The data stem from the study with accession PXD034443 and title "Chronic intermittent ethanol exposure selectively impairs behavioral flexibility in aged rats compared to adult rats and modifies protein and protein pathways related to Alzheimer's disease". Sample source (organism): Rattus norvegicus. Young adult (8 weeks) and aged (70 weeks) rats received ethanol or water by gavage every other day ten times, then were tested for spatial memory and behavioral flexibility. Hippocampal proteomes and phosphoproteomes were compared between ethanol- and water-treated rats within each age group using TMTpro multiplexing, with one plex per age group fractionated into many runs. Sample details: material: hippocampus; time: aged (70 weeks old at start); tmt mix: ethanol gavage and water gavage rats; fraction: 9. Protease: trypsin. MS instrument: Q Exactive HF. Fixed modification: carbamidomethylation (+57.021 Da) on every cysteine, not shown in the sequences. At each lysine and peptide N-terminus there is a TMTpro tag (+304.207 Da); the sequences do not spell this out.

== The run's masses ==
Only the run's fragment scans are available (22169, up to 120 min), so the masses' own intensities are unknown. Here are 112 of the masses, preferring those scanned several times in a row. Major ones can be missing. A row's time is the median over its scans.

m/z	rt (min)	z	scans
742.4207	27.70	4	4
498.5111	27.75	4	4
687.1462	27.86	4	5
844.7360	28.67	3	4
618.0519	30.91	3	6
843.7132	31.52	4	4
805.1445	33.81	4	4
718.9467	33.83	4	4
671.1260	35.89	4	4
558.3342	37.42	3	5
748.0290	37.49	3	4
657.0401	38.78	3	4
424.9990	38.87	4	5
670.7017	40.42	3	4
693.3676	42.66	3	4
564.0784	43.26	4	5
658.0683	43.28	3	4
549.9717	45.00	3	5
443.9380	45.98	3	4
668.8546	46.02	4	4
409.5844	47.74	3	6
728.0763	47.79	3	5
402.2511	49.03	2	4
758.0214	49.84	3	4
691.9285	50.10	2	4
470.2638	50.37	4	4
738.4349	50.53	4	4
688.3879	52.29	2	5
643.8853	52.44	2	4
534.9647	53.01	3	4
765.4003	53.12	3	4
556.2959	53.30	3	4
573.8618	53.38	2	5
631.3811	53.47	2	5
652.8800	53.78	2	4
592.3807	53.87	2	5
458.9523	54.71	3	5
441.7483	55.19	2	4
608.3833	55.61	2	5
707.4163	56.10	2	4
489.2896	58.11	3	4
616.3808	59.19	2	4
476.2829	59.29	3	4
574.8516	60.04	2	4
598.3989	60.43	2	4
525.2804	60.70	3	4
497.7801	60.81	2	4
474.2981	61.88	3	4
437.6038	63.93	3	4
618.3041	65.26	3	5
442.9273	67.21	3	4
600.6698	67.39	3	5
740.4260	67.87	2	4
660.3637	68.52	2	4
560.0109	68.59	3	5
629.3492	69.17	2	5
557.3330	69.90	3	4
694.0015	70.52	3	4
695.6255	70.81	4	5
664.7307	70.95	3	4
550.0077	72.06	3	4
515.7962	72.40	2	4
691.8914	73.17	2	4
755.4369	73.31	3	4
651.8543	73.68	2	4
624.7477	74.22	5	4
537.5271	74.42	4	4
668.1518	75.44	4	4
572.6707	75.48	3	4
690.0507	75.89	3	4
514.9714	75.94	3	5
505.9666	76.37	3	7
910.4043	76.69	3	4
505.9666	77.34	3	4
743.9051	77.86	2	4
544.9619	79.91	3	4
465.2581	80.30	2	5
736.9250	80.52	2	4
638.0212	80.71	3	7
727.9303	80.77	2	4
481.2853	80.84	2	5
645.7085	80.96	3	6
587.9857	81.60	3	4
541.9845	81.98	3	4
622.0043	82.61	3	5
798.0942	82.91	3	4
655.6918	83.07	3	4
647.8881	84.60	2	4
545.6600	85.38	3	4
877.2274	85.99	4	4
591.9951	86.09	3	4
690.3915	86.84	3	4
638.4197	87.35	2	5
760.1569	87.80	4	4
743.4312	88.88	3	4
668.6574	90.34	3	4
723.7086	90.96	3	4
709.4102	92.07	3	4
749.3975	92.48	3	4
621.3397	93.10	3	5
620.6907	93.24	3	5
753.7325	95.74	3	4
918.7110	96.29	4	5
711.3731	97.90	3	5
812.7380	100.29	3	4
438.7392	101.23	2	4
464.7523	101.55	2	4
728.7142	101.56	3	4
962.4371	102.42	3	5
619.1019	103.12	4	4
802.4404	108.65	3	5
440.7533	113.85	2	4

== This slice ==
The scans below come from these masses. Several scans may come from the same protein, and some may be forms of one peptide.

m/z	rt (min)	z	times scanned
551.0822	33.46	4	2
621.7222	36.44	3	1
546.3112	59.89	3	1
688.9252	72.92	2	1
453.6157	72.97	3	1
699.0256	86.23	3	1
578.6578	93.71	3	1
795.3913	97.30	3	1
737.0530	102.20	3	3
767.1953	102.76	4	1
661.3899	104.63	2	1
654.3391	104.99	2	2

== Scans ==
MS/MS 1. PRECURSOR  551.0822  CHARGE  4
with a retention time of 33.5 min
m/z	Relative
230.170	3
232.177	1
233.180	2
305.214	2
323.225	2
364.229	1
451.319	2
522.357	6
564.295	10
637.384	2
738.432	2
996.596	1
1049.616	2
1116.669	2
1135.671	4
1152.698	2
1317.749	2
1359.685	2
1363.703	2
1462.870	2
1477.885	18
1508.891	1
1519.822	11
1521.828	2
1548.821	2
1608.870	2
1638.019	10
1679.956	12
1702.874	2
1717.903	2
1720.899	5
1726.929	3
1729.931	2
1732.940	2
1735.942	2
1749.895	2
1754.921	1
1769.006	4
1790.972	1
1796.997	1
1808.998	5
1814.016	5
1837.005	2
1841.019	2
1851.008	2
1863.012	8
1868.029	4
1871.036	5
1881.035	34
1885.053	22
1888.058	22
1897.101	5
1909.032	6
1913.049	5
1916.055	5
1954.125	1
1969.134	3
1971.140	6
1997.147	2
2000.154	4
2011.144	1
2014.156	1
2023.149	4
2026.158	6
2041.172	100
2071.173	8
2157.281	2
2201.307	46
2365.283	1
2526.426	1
First choice: GSDKRPTLTDAK 90%
Source protein: Diacylglycerol kinase beta (Dgkb, P49621)
Labelled peaks: whole tag = 305.214 | y1 = 451.319 | y2 = 522.357 | b3 = 564.295 | y3 = 637.384 | y4 = 738.432 | b4 = 996.596 | y7 = 1049.616 | b5-NH3 = 1135.671 | b5 = 1152.698 | y9 = 1638.019 | b10 = 1679.956 | prec = 2201.307

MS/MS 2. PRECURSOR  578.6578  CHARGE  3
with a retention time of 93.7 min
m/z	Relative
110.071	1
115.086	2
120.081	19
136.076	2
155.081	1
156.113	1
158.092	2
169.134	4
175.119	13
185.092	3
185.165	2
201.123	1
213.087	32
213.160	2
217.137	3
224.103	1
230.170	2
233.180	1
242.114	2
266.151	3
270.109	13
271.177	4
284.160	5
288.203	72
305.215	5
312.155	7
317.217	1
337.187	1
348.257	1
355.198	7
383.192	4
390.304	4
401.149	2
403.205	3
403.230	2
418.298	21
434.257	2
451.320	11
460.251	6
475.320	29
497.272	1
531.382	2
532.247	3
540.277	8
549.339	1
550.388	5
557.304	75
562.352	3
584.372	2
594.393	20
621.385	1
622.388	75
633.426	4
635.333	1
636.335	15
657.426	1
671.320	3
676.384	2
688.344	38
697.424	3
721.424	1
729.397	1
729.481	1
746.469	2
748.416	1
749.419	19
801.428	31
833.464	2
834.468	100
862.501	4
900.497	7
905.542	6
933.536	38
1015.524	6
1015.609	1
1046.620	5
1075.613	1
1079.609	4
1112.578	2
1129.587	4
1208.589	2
First choice: LGFPDVIMPGDIR 99%
Source protein: Dedicator of cyto-kinesis 3 (Dock3, F1M4N6)
Labelled peaks: imm(F) = 120.081 | int(PG) = 155.081 | y1-NH3 = 158.092 | y1 = 175.119 | int(PD-CO) = 185.092 | int(VI-CO) = 185.165 | int(PD) = 213.087 | int(VI) = 213.160 | int(PGD) = 270.109 | y2-NH3 = 271.177 | y2 = 288.203 | whole tag = 305.215 | int(PDV) = 312.155 | int(PGDI) = 383.192 | a1 = 390.304 | int(MPGD) = 401.149 | y3 = 403.230 | b1 = 418.298 | y4 = 460.251 | b2 = 475.320 | y5-NH3 = 540.277 | y5 = 557.304 | a3 = 594.393 | b3 = 622.388 | y6-NH3 = 671.320 | y6 = 688.344 | y7 = 801.428 | b5 = 834.468 | y8 = 900.497 | a6 = 905.542 | b6 = 933.536 | y9 = 1015.524 | b7 = 1046.620 | y10 = 1112.578

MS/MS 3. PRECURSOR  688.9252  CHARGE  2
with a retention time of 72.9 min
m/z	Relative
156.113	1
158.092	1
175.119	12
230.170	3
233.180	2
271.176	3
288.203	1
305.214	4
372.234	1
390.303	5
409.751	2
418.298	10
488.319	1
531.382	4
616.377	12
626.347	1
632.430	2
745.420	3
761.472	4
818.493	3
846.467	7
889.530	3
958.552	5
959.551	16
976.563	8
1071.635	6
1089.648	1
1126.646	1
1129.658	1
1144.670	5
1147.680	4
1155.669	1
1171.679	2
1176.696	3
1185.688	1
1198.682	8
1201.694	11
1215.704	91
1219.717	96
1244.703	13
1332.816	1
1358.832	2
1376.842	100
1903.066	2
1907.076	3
First choice: IITEGASILR 99%
Source protein: Protein phosphatase 3 catalytic subunit alpha (Ppp3ca, P63329)
Labelled peaks: y1-NH3 = 158.092 | y1 = 175.119 | y2-NH3 = 271.176 | y2 = 288.203 | whole tag = 305.214 | a1 = 390.303 | b1 = 418.298 | y4 = 488.319 | b2 = 531.382 | y6 = 616.377 | b3 = 632.430 | y7 = 745.420 | b4 = 761.472 | b5 = 818.493 | y8 = 846.467 | b6 = 889.530 | b7-H2O = 958.552 | y9 = 959.551 | b7 = 976.563 | b8-H2O = 1071.635 | b8 = 1089.648 | prec = 1376.842

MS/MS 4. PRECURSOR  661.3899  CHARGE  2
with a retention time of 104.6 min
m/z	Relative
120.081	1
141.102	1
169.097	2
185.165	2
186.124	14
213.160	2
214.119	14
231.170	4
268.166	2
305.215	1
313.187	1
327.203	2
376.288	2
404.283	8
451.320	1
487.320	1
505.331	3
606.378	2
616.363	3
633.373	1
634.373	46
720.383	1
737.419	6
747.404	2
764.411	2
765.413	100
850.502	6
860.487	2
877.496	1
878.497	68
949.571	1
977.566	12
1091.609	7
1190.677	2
First choice: VTEMLVNVL 99%
Source protein: Protein phosphatase 3 catalytic subunit alpha (Ppp3ca, P63329) (or a close relative)
Labelled peaks: int(VN-CO) = 186.124 | y2-H2O = 213.160 | int(VN) = 214.119 | y2 = 231.170 | whole tag = 305.215 | int(VNV) = 313.187 | y3-H2O = 327.203 | a1 = 376.288 | b1 = 404.283 | b2-H2O = 487.320 | b2 = 505.331 | a3 = 606.378 | b3-H2O = 616.363 | b3 = 634.373 | a4 = 737.419 | b4-H2O = 747.404 | b4 = 765.413 | a5 = 850.502 | b5-H2O = 860.487 | b5 = 878.497 | a6 = 949.571 | b6 = 977.566 | b7 = 1091.609 | b8 = 1190.677

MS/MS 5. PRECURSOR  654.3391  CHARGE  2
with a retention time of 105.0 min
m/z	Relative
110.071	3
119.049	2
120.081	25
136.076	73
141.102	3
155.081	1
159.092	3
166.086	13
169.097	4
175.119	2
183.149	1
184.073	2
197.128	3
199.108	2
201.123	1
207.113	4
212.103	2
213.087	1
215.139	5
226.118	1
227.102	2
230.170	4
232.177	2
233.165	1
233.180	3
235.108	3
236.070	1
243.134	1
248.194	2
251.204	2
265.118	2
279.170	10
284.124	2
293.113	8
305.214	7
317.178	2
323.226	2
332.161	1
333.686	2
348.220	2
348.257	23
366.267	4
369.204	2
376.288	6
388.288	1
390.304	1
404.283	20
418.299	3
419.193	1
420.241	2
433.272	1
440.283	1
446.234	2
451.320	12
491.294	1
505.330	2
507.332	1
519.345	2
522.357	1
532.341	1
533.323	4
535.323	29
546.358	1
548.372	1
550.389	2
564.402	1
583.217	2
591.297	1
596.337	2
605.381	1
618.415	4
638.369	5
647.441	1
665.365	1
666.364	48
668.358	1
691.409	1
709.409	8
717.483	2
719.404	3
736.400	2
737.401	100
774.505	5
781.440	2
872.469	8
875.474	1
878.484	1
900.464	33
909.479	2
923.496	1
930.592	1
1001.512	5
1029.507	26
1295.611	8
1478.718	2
First choice: VMMAYELF 99%
Source protein: Dedicator of cyto-kinesis 3 (Dock3, F1M4N6)
Labelled peaks: imm(F) = 120.081 | imm(Y) = 136.076 | y1 = 166.086 | int(AY-CO) = 207.113 | int(EL-CO) = 215.139 | int(AY) = 235.108 | int(EL) = 243.134 | int(YE-CO) = 265.118 | y2 = 279.170 | int(YE) = 293.113 | whole tag = 305.214 | a1 = 376.288 | b1 = 404.283 | a2 = 507.332 | b2 = 535.323 | a3 = 638.369 | b3 = 666.364 | a4 = 709.409 | b4 = 737.401 | a5 = 872.469 | b5 = 900.464 | a6 = 1001.512 | b6 = 1029.507

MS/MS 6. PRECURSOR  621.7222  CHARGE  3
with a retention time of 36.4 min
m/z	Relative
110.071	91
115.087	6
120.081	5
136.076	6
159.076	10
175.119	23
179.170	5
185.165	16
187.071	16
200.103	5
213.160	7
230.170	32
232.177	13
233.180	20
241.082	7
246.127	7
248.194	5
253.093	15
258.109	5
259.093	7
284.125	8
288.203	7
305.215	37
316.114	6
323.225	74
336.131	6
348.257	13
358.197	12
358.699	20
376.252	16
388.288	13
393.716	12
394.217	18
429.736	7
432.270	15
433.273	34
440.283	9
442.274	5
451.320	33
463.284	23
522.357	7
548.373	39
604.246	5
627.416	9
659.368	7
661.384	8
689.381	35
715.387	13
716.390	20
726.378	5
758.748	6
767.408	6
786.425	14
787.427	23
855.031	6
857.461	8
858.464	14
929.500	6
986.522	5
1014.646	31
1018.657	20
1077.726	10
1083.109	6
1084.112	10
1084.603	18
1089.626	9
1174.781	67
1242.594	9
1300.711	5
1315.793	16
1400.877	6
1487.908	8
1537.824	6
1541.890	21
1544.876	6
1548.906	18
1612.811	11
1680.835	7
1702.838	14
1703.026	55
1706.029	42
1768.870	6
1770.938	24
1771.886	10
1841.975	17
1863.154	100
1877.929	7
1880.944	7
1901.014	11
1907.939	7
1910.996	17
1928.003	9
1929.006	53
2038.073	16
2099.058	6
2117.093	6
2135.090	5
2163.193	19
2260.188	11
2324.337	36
First choice: ASPEPPKPK 98%
Source protein: RCG29987 (Lrtm2, A6IL81)
Labelled peaks: whole tag = 305.215 | a1 = 348.257 | b1 = 376.252 | y1 = 451.320 | b2 = 463.284 | y2 = 548.373 | a4 = 661.384 | b4 = 689.381 | b5 = 786.425 | y4 = 1077.726 | y5 = 1174.781 | b7 = 1315.793 | y7 = 1400.877 | y8 = 1487.908 | prec = 1863.154

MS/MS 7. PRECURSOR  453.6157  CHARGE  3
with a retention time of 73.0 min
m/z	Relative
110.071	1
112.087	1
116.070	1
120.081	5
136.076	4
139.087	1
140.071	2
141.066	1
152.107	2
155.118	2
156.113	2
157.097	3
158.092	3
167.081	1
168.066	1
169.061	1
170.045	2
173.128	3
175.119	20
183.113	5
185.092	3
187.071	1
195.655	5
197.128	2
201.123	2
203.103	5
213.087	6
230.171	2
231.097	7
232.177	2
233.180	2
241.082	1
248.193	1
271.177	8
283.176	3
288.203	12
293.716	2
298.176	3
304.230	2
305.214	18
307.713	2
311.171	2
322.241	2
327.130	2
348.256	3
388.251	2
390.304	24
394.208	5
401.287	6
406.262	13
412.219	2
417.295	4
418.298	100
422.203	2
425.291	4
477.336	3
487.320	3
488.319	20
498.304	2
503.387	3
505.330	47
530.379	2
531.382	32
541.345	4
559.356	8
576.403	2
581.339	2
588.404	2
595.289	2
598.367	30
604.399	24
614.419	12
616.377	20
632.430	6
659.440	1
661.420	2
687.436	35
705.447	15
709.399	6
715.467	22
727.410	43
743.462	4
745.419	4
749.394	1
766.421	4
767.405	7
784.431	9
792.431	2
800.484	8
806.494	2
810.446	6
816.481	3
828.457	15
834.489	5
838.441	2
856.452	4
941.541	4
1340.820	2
Against scan 3, this peptide measures about 18.01 Da lighter. The peaks in common include scan 3's b1, b2, b3, y1, y2, y4 and y6. Shifted by that mass: that scan's b4 to 743.462, b5 to 800.484, y7 to 727.410, y8 to 828.457, y9 to 941.541.
First choice: IITE(-18.01)GASILR 65%; IIT(-18.01)EGASILR 15%; something else 20%
The fragments leave the site open.
Source protein: Protein phosphatase 3 catalytic subunit alpha (Ppp3ca, P63329), if the peptide is right
Labelled peaks for the leading candidate: imm(R-NH3) = 112.087 | int(E(-18.01)G-CO) = 141.066 | y1-NH3 = 158.092 | int(E(-18.01)G) = 169.061 | int(SI-CO) = 173.128 | y1 = 175.119 | int(SI-H2O) = 183.113 | int(TE(-18.01)-CO) = 185.092 | int(SI) = 201.123 | int(TE(-18.01)) = 213.087 | y2-NH3 = 271.177 | y2 = 288.203 | whole tag = 305.214 | int(E(-18.01)GAS) = 327.130 | a1 = 390.304 | y3 = 401.287 | b1 = 418.298 | y4 = 488.319 | a2 = 503.387 | b2 = 531.382 | y5-H2O = 541.345 | y5 = 559.356 | y6-H2O = 598.367 | b3-H2O = 614.419 | y6 = 616.377 | b3 = 632.430 | y7-H2O = 709.399 | a4 = 715.467 | y7 = 727.410 | b4 = 743.462 | b5 = 800.484 | y8-H2O = 810.446 | y8 = 828.457 | y9 = 941.541

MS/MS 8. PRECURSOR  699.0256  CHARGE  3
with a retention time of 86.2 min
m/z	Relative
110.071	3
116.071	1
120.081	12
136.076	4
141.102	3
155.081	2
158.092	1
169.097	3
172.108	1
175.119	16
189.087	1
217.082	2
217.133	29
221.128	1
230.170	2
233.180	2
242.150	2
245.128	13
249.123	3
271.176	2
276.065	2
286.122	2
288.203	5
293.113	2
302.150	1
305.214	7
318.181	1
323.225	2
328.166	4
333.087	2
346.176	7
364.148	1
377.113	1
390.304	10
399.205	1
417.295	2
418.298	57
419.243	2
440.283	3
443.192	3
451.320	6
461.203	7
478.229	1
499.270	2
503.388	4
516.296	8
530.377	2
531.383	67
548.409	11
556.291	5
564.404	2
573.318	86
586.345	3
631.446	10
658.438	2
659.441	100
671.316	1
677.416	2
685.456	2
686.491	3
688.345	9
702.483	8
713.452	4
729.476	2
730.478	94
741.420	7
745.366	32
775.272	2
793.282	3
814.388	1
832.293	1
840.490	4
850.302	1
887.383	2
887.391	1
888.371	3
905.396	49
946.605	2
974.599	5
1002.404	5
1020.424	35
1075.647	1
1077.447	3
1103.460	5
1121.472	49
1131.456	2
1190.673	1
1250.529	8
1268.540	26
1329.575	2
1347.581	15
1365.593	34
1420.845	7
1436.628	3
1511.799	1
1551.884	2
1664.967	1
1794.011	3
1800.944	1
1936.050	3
First choice: LLQAPFTDCGDGPMLR 99%
Source protein: Inositol 1,4,5-trisphosphate-gated calcium channel ITPR1 (Itpr1, P29994)
Labelled peaks: imm(F) = 120.081 | int(AP-CO) = 141.102 | int(GP) = 155.081 | y1-NH3 = 158.092 | int(AP) = 169.097 | y1 = 175.119 | int(TD-CO) = 189.087 | int(TD) = 217.082 | int(PF-CO) = 217.133 | int(FT-CO) = 221.128 | int(LQ) = 242.150 | int(PF) = 245.128 | int(FT) = 249.123 | y2-NH3 = 271.176 | int(DC) = 276.065 | int(GPM) = 286.122 | y2 = 288.203 | whole tag = 305.214 | int(PFT-H2O) = 328.166 | int(DCG) = 333.087 | int(PFT) = 346.176 | int(FTD) = 364.148 | int(TDC) = 377.113 | a1 = 390.304 | int(GPML) = 399.205 | b1 = 418.298 | y3 = 419.243 | int(PFTD) = 461.203 | y4-NH3 = 499.270 | a2 = 503.388 | y4 = 516.296 | b2 = 531.383 | y5-NH3 = 556.291 | y5 = 573.318 | a3 = 631.446 | b3 = 659.441 | y6-NH3 = 671.316 | y6 = 688.345 | a4 = 702.483 | b4-NH3 = 713.452 | b4 = 730.478 | y7 = 745.366 | y8-H2O = 887.383 | y8-NH3 = 888.371 | y8 = 905.396 | a6 = 946.605 | b6 = 974.599 | y9-H2O = 1002.404 | y9 = 1020.424 | b7 = 1075.647 | y10-H2O = 1103.460 | y10 = 1121.472 | b8 = 1190.673 | y11-H2O = 1250.529 | y11 = 1268.540 | y12-H2O = 1347.581 | y12 = 1365.593 | y13 = 1436.628

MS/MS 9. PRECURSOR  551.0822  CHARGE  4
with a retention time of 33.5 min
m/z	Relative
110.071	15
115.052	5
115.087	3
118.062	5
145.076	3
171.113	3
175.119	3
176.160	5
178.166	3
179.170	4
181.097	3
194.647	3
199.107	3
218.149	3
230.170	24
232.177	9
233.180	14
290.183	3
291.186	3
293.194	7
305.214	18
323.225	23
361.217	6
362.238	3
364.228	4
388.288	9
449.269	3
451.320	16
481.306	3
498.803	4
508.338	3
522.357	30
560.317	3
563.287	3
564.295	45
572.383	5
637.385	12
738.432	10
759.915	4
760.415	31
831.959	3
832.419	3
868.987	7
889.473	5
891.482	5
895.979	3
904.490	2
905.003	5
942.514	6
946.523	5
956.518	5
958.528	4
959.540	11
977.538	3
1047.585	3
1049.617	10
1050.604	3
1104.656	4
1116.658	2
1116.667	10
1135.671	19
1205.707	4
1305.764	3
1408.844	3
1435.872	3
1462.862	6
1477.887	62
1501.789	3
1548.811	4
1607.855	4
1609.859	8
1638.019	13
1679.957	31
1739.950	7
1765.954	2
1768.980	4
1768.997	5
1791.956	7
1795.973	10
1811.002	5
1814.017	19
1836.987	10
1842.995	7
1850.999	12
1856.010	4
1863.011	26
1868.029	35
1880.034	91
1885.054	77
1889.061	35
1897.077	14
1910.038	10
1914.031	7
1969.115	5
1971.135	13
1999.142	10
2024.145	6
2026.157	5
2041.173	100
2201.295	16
The same precursor as scan 1 and at about the same time. Recurring here: scan 1's b3, b10, y1, y2, y3, y4, y7 and y9.
First choice: GSDKRPTLTDAK 99%
Source protein: Diacylglycerol kinase beta (Dgkb, P49621)
Labelled peaks: whole tag = 305.214 | b1 = 362.238 | b2 = 449.269 | y1 = 451.320 | b4^2 = 498.803 | y2 = 522.357 | b3 = 564.295 | y3 = 637.385 | y4 = 738.432 | y7 = 1049.617 | b5-NH3 = 1135.671 | y8 = 1205.707 | y9 = 1638.019 | b10 = 1679.957 | prec = 2201.295

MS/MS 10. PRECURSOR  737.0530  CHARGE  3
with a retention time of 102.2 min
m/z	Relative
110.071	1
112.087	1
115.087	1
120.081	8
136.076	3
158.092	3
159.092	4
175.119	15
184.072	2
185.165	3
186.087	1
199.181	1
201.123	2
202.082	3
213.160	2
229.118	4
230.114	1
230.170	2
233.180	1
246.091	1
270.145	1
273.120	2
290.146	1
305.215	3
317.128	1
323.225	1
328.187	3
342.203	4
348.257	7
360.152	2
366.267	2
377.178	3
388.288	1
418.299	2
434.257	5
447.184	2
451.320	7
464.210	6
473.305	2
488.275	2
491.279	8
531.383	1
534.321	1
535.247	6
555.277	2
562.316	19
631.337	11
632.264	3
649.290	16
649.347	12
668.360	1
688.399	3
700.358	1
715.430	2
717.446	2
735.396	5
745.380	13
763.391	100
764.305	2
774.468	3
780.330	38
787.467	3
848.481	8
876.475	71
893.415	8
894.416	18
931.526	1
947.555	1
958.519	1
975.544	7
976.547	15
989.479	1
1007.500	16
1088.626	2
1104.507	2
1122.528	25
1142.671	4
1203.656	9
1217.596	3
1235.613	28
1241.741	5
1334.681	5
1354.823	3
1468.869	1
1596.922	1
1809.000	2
First choice: EGASNLVIDLIMNASSDR 99%
Source protein: Inositol 1,4,5-trisphosphate-gated calcium channel ITPR1 (Itpr1, P29994)
Labelled peaks: imm(R-NH3) = 112.087 | y1-NH3 = 158.092 | y1 = 175.119 | int(SN-H2O) = 184.072 | int(LV-CO) = 185.165 | int(NA) = 186.087 | int(ID-CO) = 201.123 | int(SN) = 202.082 | int(LV) = 213.160 | int(ID) = 229.118 | int(MN) = 246.091 | y2-NH3 = 273.120 | y2 = 290.146 | whole tag = 305.215 | int(MNA) = 317.128 | int(VID) = 328.187 | int(IDL) = 342.203 | y3-NH3 = 360.152 | y3 = 377.178 | b1 = 434.257 | y4-NH3 = 447.184 | y4 = 464.210 | b2 = 491.279 | a3 = 534.321 | y5 = 535.247 | b3 = 562.316 | b4-H2O = 631.337 | y6-NH3 = 632.264 | y6 = 649.290 | b4 = 649.347 | a5 = 735.396 | b5-H2O = 745.380 | b5 = 763.391 | y7 = 780.330 | a6 = 848.481 | b6 = 876.475 | y8 = 893.415 | b7-NH3 = 958.519 | b7 = 975.544 | y9-NH3 = 989.479 | b8 = 1088.626 | y10-NH3 = 1104.507 | b9 = 1203.656

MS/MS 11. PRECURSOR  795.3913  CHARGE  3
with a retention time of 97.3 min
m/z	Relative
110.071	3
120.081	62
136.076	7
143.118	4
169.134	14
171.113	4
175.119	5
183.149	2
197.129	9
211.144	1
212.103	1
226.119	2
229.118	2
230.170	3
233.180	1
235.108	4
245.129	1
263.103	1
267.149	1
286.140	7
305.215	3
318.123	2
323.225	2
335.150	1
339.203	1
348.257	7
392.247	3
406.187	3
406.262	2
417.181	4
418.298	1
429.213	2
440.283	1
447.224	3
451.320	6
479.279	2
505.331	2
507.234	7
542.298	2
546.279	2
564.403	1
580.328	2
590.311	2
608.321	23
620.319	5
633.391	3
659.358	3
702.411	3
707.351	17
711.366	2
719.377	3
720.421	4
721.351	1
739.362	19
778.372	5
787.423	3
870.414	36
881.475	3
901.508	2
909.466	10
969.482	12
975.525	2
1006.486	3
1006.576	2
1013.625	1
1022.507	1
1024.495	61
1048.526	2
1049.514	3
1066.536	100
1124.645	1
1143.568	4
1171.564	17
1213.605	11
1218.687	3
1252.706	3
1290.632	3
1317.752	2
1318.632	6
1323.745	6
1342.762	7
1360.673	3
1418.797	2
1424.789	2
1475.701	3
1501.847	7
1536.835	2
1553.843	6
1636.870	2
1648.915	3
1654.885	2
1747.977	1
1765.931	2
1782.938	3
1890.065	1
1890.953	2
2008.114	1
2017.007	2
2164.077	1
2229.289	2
First choice: SSEMGLDFFPVYSITACR 99%
Source protein: Acid-sensing ion channel 2 (Asic2, Q62962)
Labelled peaks: imm(F) = 120.081 | imm(Y) = 136.076 | int(GL-CO) = 143.118 | int(PV-CO) = 169.134 | int(GL) = 171.113 | y1 = 175.119 | int(PV) = 197.129 | int(LD) = 229.118 | int(DF-CO) = 235.108 | int(FP) = 245.129 | int(DF) = 263.103 | int(GLD) = 286.140 | whole tag = 305.215 | y2-NH3 = 318.123 | y2 = 335.150 | b1 = 392.247 | y3 = 406.187 | int(MGLD) = 417.181 | int(PVYS) = 447.224 | b2 = 479.279 | y4 = 507.234 | a3 = 580.328 | b3-H2O = 590.311 | b3 = 608.321 | y5 = 620.319 | y6 = 707.351 | a4 = 711.366 | b4-H2O = 721.351 | b4 = 739.362 | b5-H2O = 778.372 | y7 = 870.414 | a6 = 881.475 | b6 = 909.466 | y8 = 969.482 | b7-H2O = 1006.486 | b7 = 1024.495 | y9-H2O = 1048.526 | y9-NH3 = 1049.514 | y9 = 1066.536 | a8 = 1143.568 | b8 = 1171.564 | y10 = 1213.605 | a9 = 1290.632 | b9 = 1318.632 | y11 = 1360.673 | y12 = 1475.701

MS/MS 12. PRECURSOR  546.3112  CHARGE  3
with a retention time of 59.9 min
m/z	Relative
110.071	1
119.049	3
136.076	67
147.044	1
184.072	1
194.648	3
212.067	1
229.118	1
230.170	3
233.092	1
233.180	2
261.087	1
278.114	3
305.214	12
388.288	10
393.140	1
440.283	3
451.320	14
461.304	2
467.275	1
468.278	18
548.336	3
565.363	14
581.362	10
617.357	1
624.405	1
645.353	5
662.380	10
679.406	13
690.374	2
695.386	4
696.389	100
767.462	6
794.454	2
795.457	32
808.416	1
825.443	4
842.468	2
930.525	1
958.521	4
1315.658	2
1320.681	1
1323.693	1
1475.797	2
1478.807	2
First choice: YLDVYNNK 99%
Source protein: Protein phosphatase 3 catalytic subunit alpha (Ppp3ca, P63329) (or a close relative)
Labelled peaks: imm(Y) = 136.076 | int(LD) = 229.118 | int(YN) = 278.114 | whole tag = 305.214 | a1 = 440.283 | y1 = 451.320 | b1 = 468.278 | y2-NH3 = 548.336 | y2 = 565.363 | b2 = 581.362 | y3-NH3 = 662.380 | y3 = 679.406 | b3 = 696.389 | a4 = 767.462 | b4 = 795.457 | y4-NH3 = 825.443 | y4 = 842.468 | a5 = 930.525 | b5 = 958.521

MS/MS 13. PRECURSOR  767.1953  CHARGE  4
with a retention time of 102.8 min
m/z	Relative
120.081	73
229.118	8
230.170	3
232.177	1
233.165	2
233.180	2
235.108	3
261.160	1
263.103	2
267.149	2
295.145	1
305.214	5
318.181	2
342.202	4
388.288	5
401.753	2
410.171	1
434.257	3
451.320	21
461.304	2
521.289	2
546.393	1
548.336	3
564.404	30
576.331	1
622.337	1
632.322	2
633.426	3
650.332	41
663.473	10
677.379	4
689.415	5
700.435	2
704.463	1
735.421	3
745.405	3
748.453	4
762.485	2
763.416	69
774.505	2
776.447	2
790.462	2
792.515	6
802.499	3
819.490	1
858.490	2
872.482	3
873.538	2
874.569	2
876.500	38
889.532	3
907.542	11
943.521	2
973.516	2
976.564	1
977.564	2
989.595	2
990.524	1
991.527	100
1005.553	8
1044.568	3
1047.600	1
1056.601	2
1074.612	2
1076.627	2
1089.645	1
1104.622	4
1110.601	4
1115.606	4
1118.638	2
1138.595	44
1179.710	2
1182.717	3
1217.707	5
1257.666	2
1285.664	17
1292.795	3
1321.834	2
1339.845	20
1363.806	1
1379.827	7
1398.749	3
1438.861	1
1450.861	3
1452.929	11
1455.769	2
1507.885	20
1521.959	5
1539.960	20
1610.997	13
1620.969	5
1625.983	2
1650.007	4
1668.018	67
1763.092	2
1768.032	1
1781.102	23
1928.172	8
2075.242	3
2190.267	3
First choice: ESEIIDFFLGASLKDEVLK 99%
Source protein: Small ribosomal subunit protein uS5 (Rps2, P27952)
Labelled peaks: imm(F) = 120.081 | int(ID) = 229.118 | int(FL-CO) = 233.165 | int(DF-CO) = 235.108 | int(FL) = 261.160 | int(DF) = 263.103 | int(FF-CO) = 267.149 | int(FF) = 295.145 | whole tag = 305.214 | int(FLG) = 318.181 | int(IID) = 342.202 | int(DFF) = 410.171 | b1 = 434.257 | y1 = 451.320 | b2 = 521.289 | y2-H2O = 546.393 | int(KD) = 548.336 | y2 = 564.404 | a3 = 622.337 | b3-H2O = 632.322 | int(SLK) = 633.426 | b3 = 650.332 | y3 = 663.473 | int(KDE) = 677.379 | int(ASLK) = 704.463 | a4 = 735.421 | b4-H2O = 745.405 | int(SLKD) = 748.453 | b4 = 763.416 | y4-H2O = 774.505 | int(KDEV) = 776.447 | int(LKDE) = 790.462 | y4 = 792.515 | b5-H2O = 858.490 | b5 = 876.500 | y5-H2O = 889.532 | y5 = 907.542 | b6-H2O = 973.516 | b6 = 991.527 | a7 = 1110.601 | b7 = 1138.595 | a8 = 1257.666 | b8 = 1285.664 | y6-H2O = 1321.834 | y6 = 1339.845 | b9 = 1398.749 | y7 = 1452.929 | b10 = 1455.769 | y8-H2O = 1521.959 | y8 = 1539.960 | y9 = 1610.997 | y10-H2O = 1650.007 | y10 = 1668.018 | y11-H2O = 1763.092 | y11 = 1781.102 | y12 = 1928.172 | y13 = 2075.242 | y14 = 2190.267

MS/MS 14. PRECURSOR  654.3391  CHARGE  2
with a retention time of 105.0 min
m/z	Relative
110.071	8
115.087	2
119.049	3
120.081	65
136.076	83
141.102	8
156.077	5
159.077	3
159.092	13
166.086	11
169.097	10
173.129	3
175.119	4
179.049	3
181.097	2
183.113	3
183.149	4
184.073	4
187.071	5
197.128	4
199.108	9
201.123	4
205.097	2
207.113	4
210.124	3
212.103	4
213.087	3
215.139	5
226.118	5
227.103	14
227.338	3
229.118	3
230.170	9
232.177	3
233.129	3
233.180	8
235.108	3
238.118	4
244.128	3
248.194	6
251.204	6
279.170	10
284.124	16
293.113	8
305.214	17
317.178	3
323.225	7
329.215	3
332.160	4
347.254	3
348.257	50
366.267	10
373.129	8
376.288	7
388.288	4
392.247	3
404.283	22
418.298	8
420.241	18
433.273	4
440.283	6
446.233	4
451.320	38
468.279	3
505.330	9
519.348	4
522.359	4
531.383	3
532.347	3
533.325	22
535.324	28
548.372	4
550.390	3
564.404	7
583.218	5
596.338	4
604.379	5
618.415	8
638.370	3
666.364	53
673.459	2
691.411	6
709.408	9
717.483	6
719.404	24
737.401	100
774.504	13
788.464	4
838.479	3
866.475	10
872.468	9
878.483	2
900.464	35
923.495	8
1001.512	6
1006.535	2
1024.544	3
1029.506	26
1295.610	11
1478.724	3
Same precursor as scan 5 and at about the same time. The peaks in common include scan 5's b1, b2, b3, b4, b5, b6, y1 and y2.
First choice: VMMAYELF 99%
Source protein: Dedicator of cyto-kinesis 3 (Dock3, F1M4N6)
Labelled peaks: imm(F) = 120.081 | imm(Y) = 136.076 | y1 = 166.086 | int(AY-CO) = 207.113 | int(AY) = 235.108 | y2 = 279.170 | int(YE) = 293.113 | whole tag = 305.214 | a1 = 376.288 | b1 = 404.283 | b2 = 535.324 | a3 = 638.370 | b3 = 666.364 | a4 = 709.408 | b4 = 737.401 | a5 = 872.468 | b5 = 900.464 | a6 = 1001.512 | b6 = 1029.506

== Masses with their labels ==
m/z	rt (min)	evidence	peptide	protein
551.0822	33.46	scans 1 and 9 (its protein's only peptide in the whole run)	GSDKRPTLTDAK	Dgkb (rests on one peptide)
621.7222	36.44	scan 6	ASPEPPKPK	Lrtm2
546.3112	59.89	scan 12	YLDVYNNK	Ppp3ca (or a close relative)
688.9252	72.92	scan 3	IITEGASILR	Ppp3ca
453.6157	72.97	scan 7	IITE(-18.01)GASILR (uncertain)	Ppp3ca, if the peptide is right
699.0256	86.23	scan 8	LLQAPFTDCGDGPMLR	Itpr1
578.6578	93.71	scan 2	LGFPDVIMPGDIR	Dock3
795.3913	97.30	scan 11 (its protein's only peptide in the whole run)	SSEMGLDFFPVYSITACR	Asic2 (rests on one peptide)
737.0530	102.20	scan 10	EGASNLVIDLIMNASSDR	Itpr1
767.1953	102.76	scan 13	ESEIIDFFLGASLKDEVLK	Rps2
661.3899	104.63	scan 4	VTEMLVNVL	Ppp3ca (or a close relative)
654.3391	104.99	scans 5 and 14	VMMAYELF	Dock3

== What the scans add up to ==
- Scans 2, 5 and 14: 2 peptides of Dedicator of cyto-kinesis 3 (Dock3, F1M4N6). These scans cover residues 409-421 and 1071-1078 of its 2071 residues.
- Scans 3, 4 and 12: 3 peptides of Protein phosphatase 3 catalytic subunit alpha (Ppp3ca, P63329). These scans cover residues 64-73, 311-318 and 361-369 of its 521 residues. 2 of the peptides could also come from a close relative. Scan 7 may belong here too.
- Scans 8 and 10: 2 peptides of Inositol 1,4,5-trisphosphate-gated calcium channel ITPR1 (Itpr1, P29994). These scans cover residues 522-537 and 1802-1819 of its 2750 residues.